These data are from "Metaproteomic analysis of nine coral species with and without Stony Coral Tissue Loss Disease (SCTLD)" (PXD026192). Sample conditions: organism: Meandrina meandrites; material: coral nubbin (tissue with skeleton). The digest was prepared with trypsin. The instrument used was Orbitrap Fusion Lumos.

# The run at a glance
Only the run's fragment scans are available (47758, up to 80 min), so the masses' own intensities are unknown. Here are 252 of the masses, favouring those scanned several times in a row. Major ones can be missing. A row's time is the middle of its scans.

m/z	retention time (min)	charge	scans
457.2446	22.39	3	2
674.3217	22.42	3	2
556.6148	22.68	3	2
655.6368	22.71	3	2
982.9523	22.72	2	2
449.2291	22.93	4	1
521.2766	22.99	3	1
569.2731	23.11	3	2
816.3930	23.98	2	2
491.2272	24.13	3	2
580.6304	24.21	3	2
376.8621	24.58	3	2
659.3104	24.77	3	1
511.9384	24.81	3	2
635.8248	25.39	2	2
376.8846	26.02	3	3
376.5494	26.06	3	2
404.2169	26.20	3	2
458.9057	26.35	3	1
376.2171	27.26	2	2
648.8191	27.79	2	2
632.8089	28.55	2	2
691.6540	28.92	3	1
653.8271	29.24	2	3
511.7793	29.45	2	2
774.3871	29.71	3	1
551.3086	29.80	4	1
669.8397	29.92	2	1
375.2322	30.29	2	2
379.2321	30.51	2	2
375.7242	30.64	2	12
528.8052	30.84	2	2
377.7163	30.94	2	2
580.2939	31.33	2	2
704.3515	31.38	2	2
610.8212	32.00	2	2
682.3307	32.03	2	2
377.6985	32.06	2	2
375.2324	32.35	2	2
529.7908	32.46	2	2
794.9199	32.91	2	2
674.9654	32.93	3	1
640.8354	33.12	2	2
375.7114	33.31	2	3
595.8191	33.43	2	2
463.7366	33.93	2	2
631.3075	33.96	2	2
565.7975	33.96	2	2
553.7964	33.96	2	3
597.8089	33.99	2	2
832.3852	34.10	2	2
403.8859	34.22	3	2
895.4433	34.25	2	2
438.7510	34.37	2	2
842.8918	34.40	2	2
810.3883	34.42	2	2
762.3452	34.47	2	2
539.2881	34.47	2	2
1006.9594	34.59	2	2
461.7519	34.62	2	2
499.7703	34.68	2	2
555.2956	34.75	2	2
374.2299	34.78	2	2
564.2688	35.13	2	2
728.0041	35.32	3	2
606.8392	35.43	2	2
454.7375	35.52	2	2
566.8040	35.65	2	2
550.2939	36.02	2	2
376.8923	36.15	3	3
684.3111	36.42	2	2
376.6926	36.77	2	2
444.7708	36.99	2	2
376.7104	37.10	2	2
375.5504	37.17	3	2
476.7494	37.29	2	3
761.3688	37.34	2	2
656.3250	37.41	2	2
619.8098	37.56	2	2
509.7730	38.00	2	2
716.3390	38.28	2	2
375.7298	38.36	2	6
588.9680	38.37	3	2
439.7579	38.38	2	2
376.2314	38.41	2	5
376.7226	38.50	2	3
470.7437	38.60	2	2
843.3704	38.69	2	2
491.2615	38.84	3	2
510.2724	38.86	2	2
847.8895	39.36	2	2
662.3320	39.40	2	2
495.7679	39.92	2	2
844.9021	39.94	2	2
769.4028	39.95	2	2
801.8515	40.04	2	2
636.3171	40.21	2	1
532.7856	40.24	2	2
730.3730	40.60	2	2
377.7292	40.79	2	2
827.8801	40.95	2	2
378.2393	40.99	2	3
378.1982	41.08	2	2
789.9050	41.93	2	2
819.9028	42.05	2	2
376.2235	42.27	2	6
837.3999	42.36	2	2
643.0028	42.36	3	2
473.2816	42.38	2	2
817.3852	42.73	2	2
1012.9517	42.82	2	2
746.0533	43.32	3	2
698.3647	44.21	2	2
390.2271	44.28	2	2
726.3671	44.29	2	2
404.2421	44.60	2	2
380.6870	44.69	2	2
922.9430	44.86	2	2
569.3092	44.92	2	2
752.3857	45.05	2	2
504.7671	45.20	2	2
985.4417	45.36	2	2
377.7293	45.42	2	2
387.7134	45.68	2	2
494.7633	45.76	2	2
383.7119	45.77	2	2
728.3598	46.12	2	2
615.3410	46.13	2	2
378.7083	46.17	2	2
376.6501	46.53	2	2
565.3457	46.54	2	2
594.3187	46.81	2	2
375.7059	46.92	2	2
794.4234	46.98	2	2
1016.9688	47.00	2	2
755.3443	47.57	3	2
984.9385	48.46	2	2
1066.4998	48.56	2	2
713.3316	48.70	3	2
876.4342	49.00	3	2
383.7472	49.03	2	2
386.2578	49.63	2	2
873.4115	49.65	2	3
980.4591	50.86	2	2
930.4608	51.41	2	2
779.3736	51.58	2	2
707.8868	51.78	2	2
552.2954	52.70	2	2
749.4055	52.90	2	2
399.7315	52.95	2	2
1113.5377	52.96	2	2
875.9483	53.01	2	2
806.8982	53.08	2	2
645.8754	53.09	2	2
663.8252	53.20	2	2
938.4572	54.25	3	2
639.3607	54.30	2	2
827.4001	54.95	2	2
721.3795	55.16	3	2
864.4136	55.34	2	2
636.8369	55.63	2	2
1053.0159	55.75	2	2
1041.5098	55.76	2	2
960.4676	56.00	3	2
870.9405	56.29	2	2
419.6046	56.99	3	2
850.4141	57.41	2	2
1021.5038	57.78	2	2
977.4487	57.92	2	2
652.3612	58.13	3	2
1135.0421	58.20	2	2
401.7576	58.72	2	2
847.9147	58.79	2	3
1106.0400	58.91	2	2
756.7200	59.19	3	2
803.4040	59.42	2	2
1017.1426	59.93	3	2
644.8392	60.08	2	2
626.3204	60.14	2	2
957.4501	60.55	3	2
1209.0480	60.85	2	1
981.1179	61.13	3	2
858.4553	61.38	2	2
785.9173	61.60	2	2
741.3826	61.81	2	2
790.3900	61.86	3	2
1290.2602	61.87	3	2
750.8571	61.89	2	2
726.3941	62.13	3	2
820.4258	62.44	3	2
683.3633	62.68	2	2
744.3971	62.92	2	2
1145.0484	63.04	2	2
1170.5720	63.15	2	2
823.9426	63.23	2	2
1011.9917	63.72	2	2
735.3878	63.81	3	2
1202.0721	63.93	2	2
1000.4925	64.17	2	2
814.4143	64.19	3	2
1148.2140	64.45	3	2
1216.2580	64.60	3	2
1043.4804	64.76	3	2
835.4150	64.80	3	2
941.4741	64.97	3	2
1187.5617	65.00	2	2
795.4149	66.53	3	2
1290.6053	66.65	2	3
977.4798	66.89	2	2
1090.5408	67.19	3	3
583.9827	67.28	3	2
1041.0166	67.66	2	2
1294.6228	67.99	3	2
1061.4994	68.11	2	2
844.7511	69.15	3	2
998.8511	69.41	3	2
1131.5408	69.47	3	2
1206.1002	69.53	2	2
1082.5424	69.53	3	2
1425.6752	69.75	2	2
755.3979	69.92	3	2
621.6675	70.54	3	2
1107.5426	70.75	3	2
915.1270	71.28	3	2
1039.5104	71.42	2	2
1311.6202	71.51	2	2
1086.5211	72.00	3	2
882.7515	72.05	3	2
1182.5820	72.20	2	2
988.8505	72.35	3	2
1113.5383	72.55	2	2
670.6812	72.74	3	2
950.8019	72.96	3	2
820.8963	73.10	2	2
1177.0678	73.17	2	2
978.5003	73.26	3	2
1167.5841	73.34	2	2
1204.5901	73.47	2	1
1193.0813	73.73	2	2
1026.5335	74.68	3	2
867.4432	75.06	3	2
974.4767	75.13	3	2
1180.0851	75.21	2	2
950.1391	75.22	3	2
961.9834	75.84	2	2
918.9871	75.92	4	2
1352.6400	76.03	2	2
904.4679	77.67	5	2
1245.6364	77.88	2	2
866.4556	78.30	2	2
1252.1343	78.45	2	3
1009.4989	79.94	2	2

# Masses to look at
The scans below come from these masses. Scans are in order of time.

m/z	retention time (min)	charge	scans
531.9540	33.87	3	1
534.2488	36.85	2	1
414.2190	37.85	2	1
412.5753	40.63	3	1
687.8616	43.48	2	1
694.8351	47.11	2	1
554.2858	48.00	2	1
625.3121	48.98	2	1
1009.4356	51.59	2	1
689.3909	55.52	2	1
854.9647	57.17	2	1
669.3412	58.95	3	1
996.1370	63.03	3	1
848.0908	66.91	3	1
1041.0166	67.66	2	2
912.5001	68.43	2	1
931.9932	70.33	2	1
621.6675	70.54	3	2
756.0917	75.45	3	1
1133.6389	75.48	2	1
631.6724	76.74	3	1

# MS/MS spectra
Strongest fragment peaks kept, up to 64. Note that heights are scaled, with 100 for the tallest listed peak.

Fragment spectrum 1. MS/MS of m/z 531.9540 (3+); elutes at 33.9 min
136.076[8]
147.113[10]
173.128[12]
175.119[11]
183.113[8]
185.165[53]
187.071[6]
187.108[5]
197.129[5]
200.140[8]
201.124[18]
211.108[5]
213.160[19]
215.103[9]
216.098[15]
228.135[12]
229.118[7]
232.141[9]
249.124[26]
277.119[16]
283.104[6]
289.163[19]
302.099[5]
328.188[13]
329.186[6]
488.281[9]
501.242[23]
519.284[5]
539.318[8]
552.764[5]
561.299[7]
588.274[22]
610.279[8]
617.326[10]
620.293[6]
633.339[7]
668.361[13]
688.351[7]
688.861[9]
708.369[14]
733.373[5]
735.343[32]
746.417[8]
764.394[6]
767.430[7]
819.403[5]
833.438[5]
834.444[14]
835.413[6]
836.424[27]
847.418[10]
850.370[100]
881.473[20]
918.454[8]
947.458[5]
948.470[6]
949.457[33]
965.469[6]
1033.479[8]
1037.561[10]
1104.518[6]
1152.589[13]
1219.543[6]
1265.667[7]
Fragment matches: -
Candidate sequences: no reliable match

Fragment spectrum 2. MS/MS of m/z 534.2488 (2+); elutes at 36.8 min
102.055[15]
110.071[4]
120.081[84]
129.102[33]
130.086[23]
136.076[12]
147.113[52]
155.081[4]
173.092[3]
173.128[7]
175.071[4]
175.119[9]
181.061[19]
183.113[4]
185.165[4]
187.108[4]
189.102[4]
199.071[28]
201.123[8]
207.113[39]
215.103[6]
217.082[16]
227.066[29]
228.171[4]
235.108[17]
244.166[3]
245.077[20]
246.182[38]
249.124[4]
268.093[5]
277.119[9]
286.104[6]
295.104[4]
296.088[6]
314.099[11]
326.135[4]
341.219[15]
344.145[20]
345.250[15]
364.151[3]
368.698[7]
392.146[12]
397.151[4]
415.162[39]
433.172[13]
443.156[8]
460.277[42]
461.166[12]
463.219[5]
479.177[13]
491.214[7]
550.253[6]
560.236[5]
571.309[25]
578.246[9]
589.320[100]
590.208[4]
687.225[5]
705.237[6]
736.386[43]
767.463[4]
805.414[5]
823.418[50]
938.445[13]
Fragment matches:
| m/z | ion |
|---|---|
| 102.055 | a1 |
| 120.081 | F immonium |
| 129.102 | y1-H2O |
| 130.086 | y1-NH3 |
| 147.113 | y1 |
| 187.108 | int SV |
| 207.113 | int FS-CO |
| 215.103 | int DV |
| 217.082 | a2 |
| 227.066 | b2-H2O |
| 228.171 | y2-H2O |
| 235.108 | int FS |
| 245.077 | b2 |
| 246.182 | y2 |
| 326.135 | int VED-H2O |
| 344.145 | int VED |
| 364.151 | a3 |
| 392.146 | b3 |
| 461.166 | b4-H2O |
| 463.219 | int FSVE |
| 479.177 | b4 |
| 550.253 | a5 |
| 560.236 | b5-H2O |
| 571.309 | y5-H2O |
| 578.246 | b5 |
| 589.320 | y5 |
| 805.414 | y7-H2O |
| 823.418 | y7 |
| 938.445 | y8 |
Candidate sequences:
* EDFSVEDVK [very strong, 99%]

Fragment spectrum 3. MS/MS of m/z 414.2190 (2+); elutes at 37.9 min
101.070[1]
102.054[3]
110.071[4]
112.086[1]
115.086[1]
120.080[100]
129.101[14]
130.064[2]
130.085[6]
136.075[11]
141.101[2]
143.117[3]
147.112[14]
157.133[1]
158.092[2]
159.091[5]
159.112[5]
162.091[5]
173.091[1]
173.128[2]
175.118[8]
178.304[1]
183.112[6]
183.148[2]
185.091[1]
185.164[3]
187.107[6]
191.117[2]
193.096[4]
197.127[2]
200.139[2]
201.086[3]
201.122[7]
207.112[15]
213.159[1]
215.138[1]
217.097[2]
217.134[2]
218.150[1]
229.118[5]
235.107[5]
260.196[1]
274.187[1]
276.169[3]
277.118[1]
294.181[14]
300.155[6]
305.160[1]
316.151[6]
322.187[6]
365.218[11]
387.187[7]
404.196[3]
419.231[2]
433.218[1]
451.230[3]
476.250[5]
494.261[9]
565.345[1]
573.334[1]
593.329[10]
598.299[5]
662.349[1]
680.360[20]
Fragment matches:
| m/z | ion |
|---|---|
| 102.054 | E immonium |
| 120.080 | F immonium |
| 129.101 | y1-H2O |
| 130.085 | y1-NH3 |
| 147.112 | y1 |
| 159.112 | int SV-CO |
| 173.091 | int EA-CO |
| 187.107 | int SV |
| 201.086 | int EA |
| 201.122 | int VE-CO |
| 207.112 | a2 |
| 217.097 | b2-H2O |
| 229.118 | int VE |
| 235.107 | b2 |
| 276.169 | y2-H2O |
| 294.181 | y2 |
| 300.155 | int VEA |
| 316.151 | int SVE |
| 365.218 | y3 |
| 387.187 | int SVEA |
| 476.250 | y4-H2O |
| 494.261 | y4 |
| 593.329 | y5 |
| 662.349 | y6-H2O |
| 680.360 | y6 |
Candidate sequences:
* FSVEAFK [strong, 95%]

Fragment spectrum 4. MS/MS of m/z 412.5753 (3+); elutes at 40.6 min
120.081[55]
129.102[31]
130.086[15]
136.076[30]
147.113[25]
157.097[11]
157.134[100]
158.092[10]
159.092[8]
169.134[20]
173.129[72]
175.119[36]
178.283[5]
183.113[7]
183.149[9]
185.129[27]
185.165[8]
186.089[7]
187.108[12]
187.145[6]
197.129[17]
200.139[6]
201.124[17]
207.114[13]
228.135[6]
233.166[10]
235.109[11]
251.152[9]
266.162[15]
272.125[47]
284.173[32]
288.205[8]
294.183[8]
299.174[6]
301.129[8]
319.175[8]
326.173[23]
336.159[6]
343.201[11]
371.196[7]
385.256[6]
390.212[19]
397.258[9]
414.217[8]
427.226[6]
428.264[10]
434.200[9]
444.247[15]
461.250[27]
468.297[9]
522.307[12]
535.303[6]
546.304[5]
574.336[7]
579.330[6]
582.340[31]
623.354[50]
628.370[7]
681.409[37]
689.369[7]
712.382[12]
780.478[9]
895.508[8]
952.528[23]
Fragment matches:
| m/z | ion |
|---|---|
| 129.102 | y1-H2O |
| 130.086 | y1-NH3 |
| 147.113 | y1 |
| 157.134 | a2 |
| 185.129 | b2 |
| 266.162 | y2-H2O |
| 272.125 | int VGD |
| 284.173 | y2 |
| 299.174 | int NAL |
| 371.196 | int VGDV |
| 397.258 | y3 |
| 468.297 | y4 |
| 574.336 | y11-NH3++ |
| 582.340 | y5 |
| 681.409 | y6 |
| 780.478 | y7 |
| 895.508 | y8 |
| 952.528 | y9 |
Candidate sequences:
* AIVGDVVNALHK [very strong, 99%]

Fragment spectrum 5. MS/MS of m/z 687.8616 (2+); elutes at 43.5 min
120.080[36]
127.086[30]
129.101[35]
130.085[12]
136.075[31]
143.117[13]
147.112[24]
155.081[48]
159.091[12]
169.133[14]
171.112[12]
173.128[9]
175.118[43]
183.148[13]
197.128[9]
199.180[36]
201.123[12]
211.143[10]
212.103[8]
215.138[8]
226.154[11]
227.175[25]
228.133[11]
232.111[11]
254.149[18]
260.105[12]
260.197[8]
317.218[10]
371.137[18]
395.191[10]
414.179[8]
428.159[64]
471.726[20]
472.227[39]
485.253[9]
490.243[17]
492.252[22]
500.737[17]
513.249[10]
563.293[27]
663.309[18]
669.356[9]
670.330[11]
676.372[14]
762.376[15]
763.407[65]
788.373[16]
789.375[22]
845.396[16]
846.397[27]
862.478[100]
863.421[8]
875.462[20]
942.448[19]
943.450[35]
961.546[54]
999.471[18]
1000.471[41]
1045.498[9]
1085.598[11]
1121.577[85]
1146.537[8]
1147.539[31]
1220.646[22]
Fragment matches:
| m/z | ion |
|---|---|
| 127.086 | a2 |
| 136.075 | Y immonium |
| 155.081 | b2 |
| 169.133 | int PV-CO |
| 173.128 | int SI-CO |
| 175.118 | y1 |
| 197.128 | int PV |
| 201.123 | int SI |
| 226.154 | a3 |
| 232.111 | int VC[+57.0215]-CO |
| 254.149 | b3 |
| 260.105 | int VC[+57.0215] |
| 414.179 | b4 |
| 485.253 | a5 |
| 492.252 | y4 |
| 513.249 | b5 |
| 563.293 | y5 |
| 676.372 | y6 |
| 763.407 | y7 |
| 862.478 | y8 |
| 961.546 | y9 |
| 1121.577 | y10 |
| 1220.646 | y11 |
Candidate sequences:
* GPVC[+57.0215]VVSIAGPYR [very strong, 99%]
Probable second peptide in the scan: LLFGPGPSNPSMR, charge 2, m/z 686.86; its peaks: b2 227.175, y4 490.243, y7 788.373, y8 845.396, y9 942.448, y10 999.471, y11 1146.537

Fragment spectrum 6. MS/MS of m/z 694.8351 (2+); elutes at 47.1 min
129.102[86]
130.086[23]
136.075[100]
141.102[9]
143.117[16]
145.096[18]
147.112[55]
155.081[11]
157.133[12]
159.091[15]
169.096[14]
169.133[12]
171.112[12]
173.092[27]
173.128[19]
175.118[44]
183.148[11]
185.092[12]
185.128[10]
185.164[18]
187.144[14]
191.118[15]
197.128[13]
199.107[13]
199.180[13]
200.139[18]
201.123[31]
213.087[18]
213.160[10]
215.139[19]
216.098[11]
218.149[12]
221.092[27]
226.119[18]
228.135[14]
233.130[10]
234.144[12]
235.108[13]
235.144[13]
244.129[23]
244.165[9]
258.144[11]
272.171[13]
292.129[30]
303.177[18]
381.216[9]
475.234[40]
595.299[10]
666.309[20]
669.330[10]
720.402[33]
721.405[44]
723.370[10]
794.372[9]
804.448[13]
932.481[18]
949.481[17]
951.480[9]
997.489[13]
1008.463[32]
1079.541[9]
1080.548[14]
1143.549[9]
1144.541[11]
Fragment matches:
| m/z | ion |
|---|---|
| 129.102 | y1-H2O |
| 130.086 | y1-NH3 |
| 136.075 | Y immonium |
| 147.112 | y1 |
| 200.139 | y2-H2O |
| 201.123 | y2-NH3 |
| 218.149 | y2 |
| 292.129 | b3-H2O |
| 381.216 | y3 |
| 595.299 | y5 |
| 666.309 | b6 |
| 723.370 | y6 |
| 794.372 | b7 |
| 951.480 | y8 |
| 1008.463 | b9 |
| 1079.541 | y9 |
Candidate sequences:
* PPDQIDQVDYAK [strong, 95%]

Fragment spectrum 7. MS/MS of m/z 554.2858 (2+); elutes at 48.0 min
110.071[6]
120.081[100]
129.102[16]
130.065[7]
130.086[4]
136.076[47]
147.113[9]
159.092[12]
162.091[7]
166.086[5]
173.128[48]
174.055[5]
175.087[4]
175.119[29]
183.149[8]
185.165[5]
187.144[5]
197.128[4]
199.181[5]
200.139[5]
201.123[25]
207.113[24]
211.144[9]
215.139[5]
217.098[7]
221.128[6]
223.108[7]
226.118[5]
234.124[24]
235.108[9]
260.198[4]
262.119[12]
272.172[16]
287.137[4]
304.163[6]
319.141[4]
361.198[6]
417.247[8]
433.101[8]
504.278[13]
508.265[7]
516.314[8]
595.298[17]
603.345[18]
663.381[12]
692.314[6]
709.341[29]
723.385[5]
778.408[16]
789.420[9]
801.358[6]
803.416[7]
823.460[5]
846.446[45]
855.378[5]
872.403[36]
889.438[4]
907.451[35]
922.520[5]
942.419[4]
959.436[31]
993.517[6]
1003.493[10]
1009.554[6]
Fragment matches:
| m/z | ion |
|---|---|
| 120.081 | F immonium |
| 159.092 | W immonium |
| 175.119 | y1 |
| 234.124 | a2 |
| 262.119 | b2 |
| 287.137 | y2-NH3 |
| 304.163 | y2 |
| 319.141 | b3 |
| 417.247 | y3 |
| 504.278 | y4 |
| 603.345 | y5 |
| 789.420 | y6 |
| 846.446 | y7 |
| 993.517 | y8 |
Candidate sequences:
* NFGWVSLER [very strong, 99%]

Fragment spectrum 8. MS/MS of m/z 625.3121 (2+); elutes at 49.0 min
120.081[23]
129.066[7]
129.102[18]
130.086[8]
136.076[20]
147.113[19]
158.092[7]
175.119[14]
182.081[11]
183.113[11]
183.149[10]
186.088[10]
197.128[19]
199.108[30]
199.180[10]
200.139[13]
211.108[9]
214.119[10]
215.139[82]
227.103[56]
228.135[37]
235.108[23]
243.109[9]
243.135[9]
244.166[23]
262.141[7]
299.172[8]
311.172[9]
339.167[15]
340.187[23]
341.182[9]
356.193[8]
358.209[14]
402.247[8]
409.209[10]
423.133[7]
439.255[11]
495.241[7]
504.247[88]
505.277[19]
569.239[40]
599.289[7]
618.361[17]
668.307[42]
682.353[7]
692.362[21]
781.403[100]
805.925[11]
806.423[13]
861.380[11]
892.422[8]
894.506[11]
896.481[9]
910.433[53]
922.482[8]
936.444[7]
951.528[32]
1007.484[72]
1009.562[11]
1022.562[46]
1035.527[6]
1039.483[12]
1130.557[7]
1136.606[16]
Fragment matches:
| m/z | ion |
|---|---|
| 120.081 | F immonium |
| 129.102 | y1-H2O |
| 130.086 | y1-NH3 |
| 147.113 | y1 |
| 199.108 | int PE-CO |
| 215.139 | a2 |
| 227.103 | int PE |
| 243.135 | b2 |
| 262.141 | y2 |
| 340.187 | b3 |
| 409.209 | y3 |
| 423.133 | int C[+57.0215]FD |
| 439.255 | int PEIV |
| 495.241 | y8-H2O++ |
| 504.247 | y8++ |
| 569.239 | y4 |
| 599.289 | int PEIVC[+57.0215] |
| 668.307 | y5 |
| 892.422 | y7-H2O |
| 910.433 | y7 |
| 1007.484 | y8 |
Candidate sequences:
* EIPEIVC[+57.0215]FDK [very strong, 99%]

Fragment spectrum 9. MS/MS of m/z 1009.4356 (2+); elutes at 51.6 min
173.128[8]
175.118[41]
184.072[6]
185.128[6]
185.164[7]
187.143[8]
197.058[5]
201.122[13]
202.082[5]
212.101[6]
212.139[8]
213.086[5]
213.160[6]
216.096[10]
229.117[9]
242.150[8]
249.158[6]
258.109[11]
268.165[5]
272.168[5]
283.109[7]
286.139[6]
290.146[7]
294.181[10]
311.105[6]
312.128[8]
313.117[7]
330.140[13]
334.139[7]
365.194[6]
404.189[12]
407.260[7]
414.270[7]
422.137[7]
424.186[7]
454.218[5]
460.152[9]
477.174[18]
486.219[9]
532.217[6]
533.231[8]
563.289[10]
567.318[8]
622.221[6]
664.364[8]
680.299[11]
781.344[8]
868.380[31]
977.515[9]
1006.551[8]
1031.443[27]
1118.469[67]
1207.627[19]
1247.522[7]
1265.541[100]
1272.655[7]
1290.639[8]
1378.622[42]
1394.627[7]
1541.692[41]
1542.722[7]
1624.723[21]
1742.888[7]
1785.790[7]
Fragment matches: -
Candidate sequences: no peptide assigned

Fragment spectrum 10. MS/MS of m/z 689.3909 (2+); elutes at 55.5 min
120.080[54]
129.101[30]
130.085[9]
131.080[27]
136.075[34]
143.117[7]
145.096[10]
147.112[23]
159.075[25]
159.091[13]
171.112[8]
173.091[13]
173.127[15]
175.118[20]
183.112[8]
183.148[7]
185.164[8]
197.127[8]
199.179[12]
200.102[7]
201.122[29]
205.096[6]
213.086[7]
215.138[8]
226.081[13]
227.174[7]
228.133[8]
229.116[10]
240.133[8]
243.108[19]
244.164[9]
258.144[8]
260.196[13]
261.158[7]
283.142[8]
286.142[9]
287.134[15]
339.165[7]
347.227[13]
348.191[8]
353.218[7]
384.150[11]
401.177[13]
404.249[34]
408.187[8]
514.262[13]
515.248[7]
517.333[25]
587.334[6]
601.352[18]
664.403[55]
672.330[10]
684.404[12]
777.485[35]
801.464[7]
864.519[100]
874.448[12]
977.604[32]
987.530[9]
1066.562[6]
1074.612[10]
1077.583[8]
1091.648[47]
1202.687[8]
Fragment matches:
| m/z | ion |
|---|---|
| 120.080 | F immonium |
| 129.101 | y1-H2O |
| 130.085 | y1-NH3 |
| 131.080 | a2 |
| 143.117 | int LG-CO |
| 147.112 | y1 |
| 159.075 | b2 |
| 171.112 | int LG |
| 173.127 | int LS-CO |
| 183.112 | int LS-H2O |
| 200.102 | int AQ |
| 201.122 | int LS |
| 228.133 | int NL |
| 240.133 | int LGS-H2O |
| 243.108 | int QN |
| 258.144 | int LGS |
| 260.196 | y2 |
| 261.158 | int IF |
| 287.134 | b3 |
| 347.227 | y3 |
| 348.191 | int SIF |
| 384.150 | b4-NH3 |
| 401.177 | b4 |
| 404.249 | y4 |
| 514.262 | b5 |
| 517.333 | y5 |
| 601.352 | y11-H2O++ |
| 664.403 | y6 |
| 777.485 | y7 |
| 864.519 | y8 |
| 977.604 | y9 |
| 1074.612 | y10-NH3 |
| 1091.648 | y10 |
| 1202.687 | y11-NH3 |
Candidate sequences:
* SAQNLSIFLGSLK [very strong, 99%]

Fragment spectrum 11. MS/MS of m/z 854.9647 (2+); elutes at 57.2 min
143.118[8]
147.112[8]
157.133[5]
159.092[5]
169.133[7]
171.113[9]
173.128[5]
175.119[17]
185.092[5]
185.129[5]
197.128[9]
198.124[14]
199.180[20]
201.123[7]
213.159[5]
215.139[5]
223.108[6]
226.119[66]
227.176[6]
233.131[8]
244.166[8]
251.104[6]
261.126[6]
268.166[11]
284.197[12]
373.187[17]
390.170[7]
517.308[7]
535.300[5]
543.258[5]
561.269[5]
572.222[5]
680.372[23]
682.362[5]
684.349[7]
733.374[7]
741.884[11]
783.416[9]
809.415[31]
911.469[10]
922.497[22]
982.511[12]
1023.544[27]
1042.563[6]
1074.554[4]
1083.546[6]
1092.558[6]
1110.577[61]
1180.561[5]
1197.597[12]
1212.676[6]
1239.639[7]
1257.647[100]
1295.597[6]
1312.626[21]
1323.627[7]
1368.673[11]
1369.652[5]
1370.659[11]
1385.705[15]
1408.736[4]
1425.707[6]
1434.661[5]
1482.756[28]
Fragment matches:
| m/z | ion |
|---|---|
| 175.119 | y1 |
| 197.128 | int TI-H2O |
| 198.124 | int PQ-CO |
| 199.180 | a2 |
| 215.139 | int TI |
| 226.119 | int PQ |
| 227.176 | b2 |
| 373.187 | int PQF |
| 517.308 | y4 |
| 561.269 | int PQFST |
| 680.372 | y5 |
| 684.349 | y11-H2O++ |
| 733.374 | y12-NH3++ |
| 741.884 | y12++ |
| 809.415 | y6 |
| 922.497 | y7 |
| 1023.544 | y8 |
| 1092.558 | y9-H2O |
| 1110.577 | y9 |
| 1239.639 | y10-H2O |
| 1257.647 | y10 |
| 1368.673 | y11-NH3 |
| 1385.705 | y11 |
| 1482.756 | y12 |
Candidate sequences:
* LIPQFSTIEYTLQR [very strong, 99%]

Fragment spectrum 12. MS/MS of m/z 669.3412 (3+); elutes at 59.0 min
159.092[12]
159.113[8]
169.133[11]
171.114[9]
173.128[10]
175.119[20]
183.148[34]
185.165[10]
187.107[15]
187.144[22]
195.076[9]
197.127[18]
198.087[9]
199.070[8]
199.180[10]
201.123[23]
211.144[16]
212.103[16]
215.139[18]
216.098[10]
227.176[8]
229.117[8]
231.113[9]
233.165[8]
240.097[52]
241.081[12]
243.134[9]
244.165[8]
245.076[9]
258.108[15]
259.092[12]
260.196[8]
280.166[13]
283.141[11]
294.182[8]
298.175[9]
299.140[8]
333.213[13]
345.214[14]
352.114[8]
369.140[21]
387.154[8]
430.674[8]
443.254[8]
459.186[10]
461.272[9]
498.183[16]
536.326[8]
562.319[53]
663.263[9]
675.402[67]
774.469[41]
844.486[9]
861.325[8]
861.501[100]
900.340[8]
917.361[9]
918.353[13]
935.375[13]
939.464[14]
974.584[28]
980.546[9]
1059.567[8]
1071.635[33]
Fragment matches:
| m/z | ion |
|---|---|
| 159.113 | int SV-CO |
| 173.128 | int LS-CO |
| 183.148 | int PL-CO |
| 187.107 | int SV |
| 187.144 | int LT-CO |
| 197.127 | int LT-H2O |
| 198.087 | int NT-H2O |
| 201.123 | int LS |
| 211.144 | int PL |
| 215.139 | int LT |
| 216.098 | int NT |
| 240.097 | b2-H2O |
| 241.081 | b2-NH3 |
| 258.108 | b2 |
| 259.092 | int EE |
| 280.166 | int PLS-H2O |
| 298.175 | int PLS |
| 333.213 | y3 |
| 369.140 | b3-H2O |
| 387.154 | b3 |
| 461.272 | y4 |
| 498.183 | b4-H2O |
| 536.326 | y10++ |
| 562.319 | y5 |
| 663.263 | b5 |
| 675.402 | y6 |
| 774.469 | y7 |
| 844.486 | y8-NH3 |
| 861.325 | b7-NH3 |
| 861.501 | y8 |
| 917.361 | b8-H2O |
| 918.353 | b8-NH3 |
| 935.375 | b8 |
| 974.584 | y9 |
| 1071.635 | y10 |
Candidate sequences:
* EQEEFNTGPLSVLTQSVK [very strong, 99%]

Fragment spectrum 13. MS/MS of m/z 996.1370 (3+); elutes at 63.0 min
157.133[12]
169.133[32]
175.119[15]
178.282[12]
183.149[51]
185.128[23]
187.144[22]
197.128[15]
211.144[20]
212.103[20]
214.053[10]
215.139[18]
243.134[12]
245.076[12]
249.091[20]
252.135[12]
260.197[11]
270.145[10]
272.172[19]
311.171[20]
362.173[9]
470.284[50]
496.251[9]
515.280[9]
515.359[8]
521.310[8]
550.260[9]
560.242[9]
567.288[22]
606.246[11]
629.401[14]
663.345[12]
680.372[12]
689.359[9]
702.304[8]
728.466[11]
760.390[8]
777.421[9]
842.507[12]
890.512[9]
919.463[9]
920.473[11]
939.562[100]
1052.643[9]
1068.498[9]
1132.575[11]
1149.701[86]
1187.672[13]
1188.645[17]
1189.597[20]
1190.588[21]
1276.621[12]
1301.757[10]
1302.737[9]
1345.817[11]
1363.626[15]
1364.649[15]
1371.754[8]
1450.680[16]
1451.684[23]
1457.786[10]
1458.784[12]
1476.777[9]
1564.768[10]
Fragment matches:
| m/z | ion |
|---|---|
| 187.144 | y3++ |
| 249.091 | b2 |
| 260.197 | y2 |
| 311.171 | int PNV |
| 362.173 | b3 |
| 470.284 | y9++ |
| 496.251 | int PNVNA |
| 515.359 | y5 |
| 521.310 | int PLPNV |
| 567.288 | int PNVNAA |
| 606.246 | b5 |
| 629.401 | y6 |
| 728.466 | y7 |
| 842.507 | y8 |
| 939.562 | y9 |
| 1052.643 | y10 |
| 1149.701 | y11 |
| 1345.817 | y13 |
Candidate sequences:
* TM[+15.9949]LEDLGM[+15.9949]DEDDDEPVPLPNVNAAILK [very strong, 99%]

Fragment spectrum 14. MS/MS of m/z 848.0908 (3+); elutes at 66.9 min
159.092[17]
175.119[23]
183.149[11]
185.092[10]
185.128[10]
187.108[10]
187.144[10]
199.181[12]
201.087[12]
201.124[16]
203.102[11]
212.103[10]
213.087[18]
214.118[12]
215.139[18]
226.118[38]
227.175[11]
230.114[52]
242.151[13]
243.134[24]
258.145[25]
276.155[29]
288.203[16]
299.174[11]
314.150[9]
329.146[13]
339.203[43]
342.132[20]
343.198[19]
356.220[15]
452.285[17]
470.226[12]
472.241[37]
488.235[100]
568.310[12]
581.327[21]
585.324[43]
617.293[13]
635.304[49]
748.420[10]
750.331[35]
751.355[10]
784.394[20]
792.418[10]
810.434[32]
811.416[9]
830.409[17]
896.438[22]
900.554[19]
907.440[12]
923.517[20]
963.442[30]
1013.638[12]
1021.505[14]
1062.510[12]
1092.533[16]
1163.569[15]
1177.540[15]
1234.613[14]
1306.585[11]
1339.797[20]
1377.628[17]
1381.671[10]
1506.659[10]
Fragment matches:
| m/z | ion |
|---|---|
| 199.181 | int LL-CO |
| 201.087 | int EA |
| 212.103 | b2-H2O |
| 213.087 | b2-NH3 |
| 214.118 | int VN |
| 215.139 | int LE-CO |
| 226.118 | int PQ |
| 227.175 | int LL |
| 230.114 | b2 |
| 242.151 | int QL |
| 243.134 | int LE |
| 258.145 | y2-H2O |
| 276.155 | y2 |
| 329.146 | int DVN |
| 339.203 | int IPQ |
| 342.132 | int PDE |
| 343.198 | b3 |
| 356.220 | int LEI |
| 452.285 | int IPQL |
| 470.226 | y4-H2O |
| 472.241 | b4 |
| 488.235 | y4 |
| 581.327 | int PQLLE |
| 585.324 | b5 |
| 617.293 | y5-H2O |
| 635.304 | y5 |
| 750.331 | y6 |
| 792.418 | b7-H2O |
| 810.434 | b7 |
| 923.517 | b8 |
| 963.442 | y8 |
| 1062.510 | y9 |
| 1177.540 | y10 |
| 1306.585 | y11 |
| 1377.628 | y12 |
| 1506.659 | y13 |
Candidate sequences:
* TQLEIPQLLEAEDVNVDFPDEK [very strong, 99%]

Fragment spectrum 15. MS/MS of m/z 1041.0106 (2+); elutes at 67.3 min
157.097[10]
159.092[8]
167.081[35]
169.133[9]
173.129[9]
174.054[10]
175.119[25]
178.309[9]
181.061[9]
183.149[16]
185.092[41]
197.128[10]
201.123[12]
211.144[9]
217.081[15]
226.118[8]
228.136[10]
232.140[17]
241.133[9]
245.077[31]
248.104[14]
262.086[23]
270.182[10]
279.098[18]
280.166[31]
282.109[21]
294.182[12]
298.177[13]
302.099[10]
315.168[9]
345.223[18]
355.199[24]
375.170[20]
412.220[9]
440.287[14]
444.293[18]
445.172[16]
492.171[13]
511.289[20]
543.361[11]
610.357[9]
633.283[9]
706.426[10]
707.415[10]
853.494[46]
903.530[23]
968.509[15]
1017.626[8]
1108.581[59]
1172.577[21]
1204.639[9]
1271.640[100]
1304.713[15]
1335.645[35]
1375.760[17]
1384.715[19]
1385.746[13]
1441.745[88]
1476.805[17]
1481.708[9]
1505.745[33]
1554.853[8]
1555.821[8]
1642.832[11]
Fragment matches:
| m/z | ion |
|---|---|
| 175.119 | y1 |
| 232.140 | y2 |
| 270.182 | int VLG |
| 279.098 | b2 |
| 280.166 | int PSI-H2O |
| 298.177 | int PSI |
| 345.223 | y3 |
| 355.199 | int PSIG |
| 444.293 | y4 |
| 445.172 | b4-H2O |
| 543.361 | y5 |
| 633.283 | b6 |
| 706.426 | y6 |
| 853.494 | y7 |
| 1108.581 | y10-CH4SO |
| 1172.577 | y10 |
| 1271.640 | y11-CH4SO |
| 1335.645 | y11 |
| 1441.745 | y13-CH4SO |
| 1505.745 | y13 |
Candidate sequences:
* YDPSIGIYGM[+15.9949]DFYVVLGR [very strong, 99%]

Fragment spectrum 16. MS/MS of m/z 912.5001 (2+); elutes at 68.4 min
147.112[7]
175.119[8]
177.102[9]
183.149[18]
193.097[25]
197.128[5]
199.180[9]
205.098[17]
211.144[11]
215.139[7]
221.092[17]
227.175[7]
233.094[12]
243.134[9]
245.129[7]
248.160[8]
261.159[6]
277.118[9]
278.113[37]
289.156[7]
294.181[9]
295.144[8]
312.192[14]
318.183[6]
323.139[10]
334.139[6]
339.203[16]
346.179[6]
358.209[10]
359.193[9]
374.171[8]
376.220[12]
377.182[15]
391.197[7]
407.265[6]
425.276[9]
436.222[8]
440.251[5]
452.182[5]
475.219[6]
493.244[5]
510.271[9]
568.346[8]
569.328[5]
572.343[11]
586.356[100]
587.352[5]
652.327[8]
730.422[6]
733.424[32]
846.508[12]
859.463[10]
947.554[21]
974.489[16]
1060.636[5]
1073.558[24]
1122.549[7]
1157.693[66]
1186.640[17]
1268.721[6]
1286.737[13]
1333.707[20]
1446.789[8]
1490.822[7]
Fragment matches:
| m/z | ion |
|---|---|
| 147.112 | y1 |
| 177.102 | int GF-CO |
| 183.149 | int PI-CO |
| 193.097 | a2 |
| 197.128 | int IT-H2O |
| 205.098 | int GF |
| 211.144 | int PI |
| 215.139 | int IT |
| 221.092 | b2 |
| 245.129 | int FP |
| 248.160 | y2 |
| 261.159 | int LF |
| 277.118 | int FE |
| 294.181 | int PIT-H2O |
| 312.192 | int PIT |
| 318.183 | int LGF |
| 334.139 | int GFE |
| 339.203 | int PIQ |
| 358.209 | y3-H2O |
| 359.193 | y3-NH3 |
| 374.171 | int FEP |
| 376.220 | y3 |
| 391.197 | b4 |
| 425.276 | int PITL |
| 440.251 | int PIQT |
| 568.346 | y5-H2O |
| 569.328 | y5-NH3 |
| 572.343 | int PITLF |
| 586.356 | y5 |
| 733.424 | y6 |
| 846.508 | y7 |
| 947.554 | y8 |
| 1060.636 | y9 |
| 1073.558 | b10-H2O |
| 1157.693 | y10 |
| 1268.721 | y11-H2O |
| 1286.737 | y11 |
| 1490.822 | y13 |
Candidate sequences:
* GYLGFEPITLFPIQTK [very strong, 99%]
Probable second peptide in the scan: TMLELLNQLDGFEATK, charge 2, m/z 911.97; its peaks: b2 233.094, b3 346.179, b4 475.219, y6 652.327, y10 1122.549

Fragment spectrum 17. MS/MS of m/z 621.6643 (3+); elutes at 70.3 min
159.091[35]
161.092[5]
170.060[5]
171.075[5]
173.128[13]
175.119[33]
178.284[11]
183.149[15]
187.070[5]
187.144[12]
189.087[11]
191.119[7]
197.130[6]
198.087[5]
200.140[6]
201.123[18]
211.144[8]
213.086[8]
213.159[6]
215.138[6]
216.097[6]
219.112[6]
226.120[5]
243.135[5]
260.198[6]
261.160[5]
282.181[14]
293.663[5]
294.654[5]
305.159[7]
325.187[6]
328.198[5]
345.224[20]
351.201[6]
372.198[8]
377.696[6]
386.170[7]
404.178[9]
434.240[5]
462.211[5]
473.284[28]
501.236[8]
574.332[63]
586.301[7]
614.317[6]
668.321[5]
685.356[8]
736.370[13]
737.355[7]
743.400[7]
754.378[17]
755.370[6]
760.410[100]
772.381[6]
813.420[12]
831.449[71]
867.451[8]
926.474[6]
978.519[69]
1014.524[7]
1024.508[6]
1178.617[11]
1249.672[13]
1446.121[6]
Fragment matches:
| m/z | ion |
|---|---|
| 159.091 | W immonium |
| 161.092 | a2 |
| 171.075 | b2-H2O |
| 173.128 | int SI-CO |
| 175.119 | y1 |
| 183.149 | int PI-CO |
| 189.087 | b2 |
| 191.119 | int FA-CO |
| 198.087 | int TN-H2O |
| 201.123 | int SI |
| 211.144 | int PI |
| 216.097 | int TN |
| 219.112 | int FA |
| 261.160 | int IF |
| 282.181 | int PIA |
| 325.187 | int NPI |
| 328.198 | y3-NH3 |
| 345.224 | y3 |
| 372.198 | y6-NH3++ |
| 386.170 | b4-H2O |
| 404.178 | b4 |
| 473.284 | y4 |
| 501.236 | b5 |
| 574.332 | y5 |
| 614.317 | b6 |
| 668.321 | b7-NH3 |
| 685.356 | b7 |
| 754.378 | b8-H2O |
| 755.370 | b8-NH3 |
| 760.410 | y6 |
| 772.381 | b8 |
| 831.449 | y7 |
| 867.451 | b9-H2O |
| 978.519 | y8 |
| 1014.524 | b10-H2O |
| 1178.617 | y10 |
| 1249.672 | y11 |
Candidate sequences:
* TSTNPIASIFAWTQGLR [very strong, 99%]

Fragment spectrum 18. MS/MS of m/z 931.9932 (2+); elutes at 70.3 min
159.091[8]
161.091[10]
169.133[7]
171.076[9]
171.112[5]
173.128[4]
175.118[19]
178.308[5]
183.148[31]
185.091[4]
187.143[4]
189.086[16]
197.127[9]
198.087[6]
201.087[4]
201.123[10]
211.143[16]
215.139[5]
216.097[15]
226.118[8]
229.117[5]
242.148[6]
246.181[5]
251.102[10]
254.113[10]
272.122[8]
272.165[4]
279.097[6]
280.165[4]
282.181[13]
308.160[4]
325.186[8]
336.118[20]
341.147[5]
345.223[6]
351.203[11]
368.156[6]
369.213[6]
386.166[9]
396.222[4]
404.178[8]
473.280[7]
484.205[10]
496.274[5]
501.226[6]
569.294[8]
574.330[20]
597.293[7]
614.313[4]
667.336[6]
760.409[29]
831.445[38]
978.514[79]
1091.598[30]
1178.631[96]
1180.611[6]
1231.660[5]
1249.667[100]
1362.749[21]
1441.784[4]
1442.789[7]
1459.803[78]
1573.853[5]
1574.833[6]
Same neutral mass as scan 17, at another charge and at about the same time. Shared peaks include that scan's y3, y4, y5, y6, y7, y8, y10 and y11.
Fragment matches:
| m/z | ion |
|---|---|
| 159.091 | W immonium |
| 161.091 | a2 |
| 171.076 | b2-H2O |
| 171.112 | int GL |
| 173.128 | int SI-CO |
| 175.118 | y1 |
| 183.148 | int PI-CO |
| 189.086 | b2 |
| 198.087 | int TN-H2O |
| 201.123 | int SI |
| 211.143 | int PI |
| 216.097 | int TN |
| 272.122 | b3-H2O |
| 282.181 | int PIA |
| 325.186 | int NPI |
| 345.223 | y3 |
| 369.213 | int PIAS |
| 386.166 | b4-H2O |
| 396.222 | int NPIA |
| 404.178 | b4 |
| 473.280 | y4 |
| 484.205 | b5-NH3 |
| 501.226 | b5 |
| 574.330 | y5 |
| 614.313 | b6 |
| 667.336 | b7-H2O |
| 760.409 | y6 |
| 831.445 | y7 |
| 978.514 | y8 |
| 1091.598 | y9 |
| 1178.631 | y10 |
| 1231.660 | y11-H2O |
| 1249.667 | y11 |
| 1362.749 | y12 |
| 1441.784 | y13-H2O |
| 1442.789 | y13-NH3 |
| 1459.803 | y13 |
| 1573.853 | y14 |
Candidate sequences:
* TSTNPIASIFAWTQGLR [very strong, 99%]

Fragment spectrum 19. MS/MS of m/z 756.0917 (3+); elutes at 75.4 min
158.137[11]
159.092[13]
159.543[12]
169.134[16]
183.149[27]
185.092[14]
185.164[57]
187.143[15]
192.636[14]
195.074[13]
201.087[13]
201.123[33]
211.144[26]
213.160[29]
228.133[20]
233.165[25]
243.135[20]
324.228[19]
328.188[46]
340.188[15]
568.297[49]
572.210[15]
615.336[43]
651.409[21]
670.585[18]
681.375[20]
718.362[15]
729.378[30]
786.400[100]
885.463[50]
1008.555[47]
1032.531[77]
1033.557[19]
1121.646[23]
Fragment matches:
| m/z | ion |
|---|---|
| 183.149 | int LP-CO |
| 185.164 | a2 |
| 211.144 | int LP |
| 213.160 | b2 |
| 243.135 | int LE |
| 324.228 | int LPL |
| 328.188 | b3 |
| 340.188 | int PLE |
| 568.297 | int PLLED |
| 615.336 | y5 |
| 651.409 | b6 |
| 729.378 | y6 |
| 786.400 | y7 |
| 885.463 | y8 |
| 1008.555 | b9 |
| 1032.531 | y9 |
| 1121.646 | b10 |
Candidate sequences:
* LVDLPLLEDLLFVGNPLEEK [very strong, 99%]

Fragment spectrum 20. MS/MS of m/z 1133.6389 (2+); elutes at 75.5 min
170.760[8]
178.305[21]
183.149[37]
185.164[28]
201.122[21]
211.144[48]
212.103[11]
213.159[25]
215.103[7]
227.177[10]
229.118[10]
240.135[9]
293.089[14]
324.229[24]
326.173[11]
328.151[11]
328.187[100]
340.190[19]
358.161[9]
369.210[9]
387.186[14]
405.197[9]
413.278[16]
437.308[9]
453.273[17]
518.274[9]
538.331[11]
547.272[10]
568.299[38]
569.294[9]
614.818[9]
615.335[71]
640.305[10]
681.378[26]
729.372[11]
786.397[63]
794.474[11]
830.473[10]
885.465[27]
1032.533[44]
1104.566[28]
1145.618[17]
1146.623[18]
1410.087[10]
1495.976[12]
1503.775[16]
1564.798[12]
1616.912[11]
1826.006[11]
Same neutral mass as scan 19, in a different charge state and at about the same time. The peaks in common include scan 19's b2, b3, y5, y6, y7, y8 and y9.
Fragment matches:
| m/z | ion |
|---|---|
| 183.149 | int LP-CO |
| 185.164 | a2 |
| 201.122 | int DL-CO |
| 211.144 | int LP |
| 212.103 | int NP |
| 213.159 | b2 |
| 215.103 | int VD |
| 227.177 | int LL |
| 229.118 | int DL |
| 324.229 | int LPL |
| 328.187 | b3 |
| 358.161 | int LED |
| 387.186 | y3-H2O |
| 405.197 | y3 |
| 437.308 | int LPLL |
| 453.273 | int PLLE |
| 518.274 | y4 |
| 568.299 | int PLLED |
| 615.335 | y5 |
| 681.378 | int PLLEDL |
| 729.372 | y6 |
| 786.397 | y7 |
| 885.465 | y8 |
| 1032.533 | y9 |
| 1145.618 | y10 |
| 1146.623 | y10 M+1 |
| 1826.006 | y16 |
Candidate sequences:
* LVDLPLLEDLLFVGNPLEEK [very strong, 99%]

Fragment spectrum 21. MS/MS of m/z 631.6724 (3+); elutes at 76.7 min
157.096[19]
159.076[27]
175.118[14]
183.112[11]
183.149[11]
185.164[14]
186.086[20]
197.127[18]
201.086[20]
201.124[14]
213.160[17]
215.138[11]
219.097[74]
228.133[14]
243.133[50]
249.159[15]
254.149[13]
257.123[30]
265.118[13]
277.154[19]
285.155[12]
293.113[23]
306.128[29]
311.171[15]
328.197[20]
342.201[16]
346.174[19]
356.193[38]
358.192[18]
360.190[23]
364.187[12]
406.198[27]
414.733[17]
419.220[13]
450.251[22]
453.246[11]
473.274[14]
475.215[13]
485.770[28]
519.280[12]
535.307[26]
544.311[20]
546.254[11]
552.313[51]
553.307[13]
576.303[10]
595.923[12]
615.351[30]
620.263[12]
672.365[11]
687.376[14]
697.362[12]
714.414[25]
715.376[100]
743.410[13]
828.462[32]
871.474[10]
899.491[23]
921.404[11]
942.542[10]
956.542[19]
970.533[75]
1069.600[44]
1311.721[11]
Fragment matches:
| m/z | ion |
|---|---|
| 157.096 | b2 |
| 159.076 | int SA |
| 183.112 | int LS-H2O |
| 185.164 | int VL-CO |
| 186.086 | int GAG |
| 197.127 | int PV |
| 201.086 | y2-H2O |
| 201.124 | int LS |
| 213.160 | int VL |
| 215.138 | int LE-CO |
| 219.097 | y2 |
| 228.133 | b3 |
| 243.133 | int LE |
| 249.159 | int YL-CO |
| 257.123 | int GAGA |
| 265.118 | int EY-CO |
| 277.154 | int YL |
| 285.155 | b4 |
| 293.113 | int EY |
| 306.128 | y3 |
| 328.197 | a5 |
| 342.201 | int VLE |
| 346.174 | int YLS-H2O |
| 356.193 | b5 |
| 360.190 | int PVY |
| 364.187 | int YLS |
| 406.198 | int LEY |
| 453.246 | b6 |
| 473.274 | int PVYL |
| 519.280 | int LEYL |
| 544.311 | int PVYLA |
| 552.313 | b7 |
| 615.351 | int PVYLAA |
| 687.376 | a8 |
| 697.362 | b8-H2O |
| 715.376 | b8 |
| 828.462 | b9 |
| 899.491 | b10 |
| 942.542 | a11 |
| 970.533 | b11 |
| 1069.600 | b12 |
| 1311.721 | b14 |
Candidate sequences:
* VGAGAPVYLAAVLEYLSAE [very strong, 99%]

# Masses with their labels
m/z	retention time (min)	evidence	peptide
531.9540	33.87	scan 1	not assigned
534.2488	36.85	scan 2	EDFSVEDVK
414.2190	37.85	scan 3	FSVEAFK
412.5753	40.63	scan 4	AIVGDVVNALHK
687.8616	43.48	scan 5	GPVC[+57.0215]VVSIAGPYR
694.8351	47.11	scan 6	PPDQIDQVDYAK
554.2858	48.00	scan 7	NFGWVSLER
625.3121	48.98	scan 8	EIPEIVC[+57.0215]FDK
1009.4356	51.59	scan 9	not assigned
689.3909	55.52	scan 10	SAQNLSIFLGSLK
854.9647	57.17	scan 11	LIPQFSTIEYTLQR
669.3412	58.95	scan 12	EQEEFNTGPLSVLTQSVK
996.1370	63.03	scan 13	TM[+15.9949]LEDLGM[+15.9949]DEDDDEPVPLPNVNAAILK
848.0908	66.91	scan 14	TQLEIPQLLEAEDVNVDFPDEK
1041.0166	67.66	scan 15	YDPSIGIYGM[+15.9949]DFYVVLGR
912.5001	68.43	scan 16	GYLGFEPITLFPIQTK
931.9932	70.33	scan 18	TSTNPIASIFAWTQGLR
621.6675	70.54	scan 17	TSTNPIASIFAWTQGLR
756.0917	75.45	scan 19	LVDLPLLEDLLFVGNPLEEK
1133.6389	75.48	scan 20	LVDLPLLEDLLFVGNPLEEK
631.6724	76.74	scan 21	VGAGAPVYLAAVLEYLSAE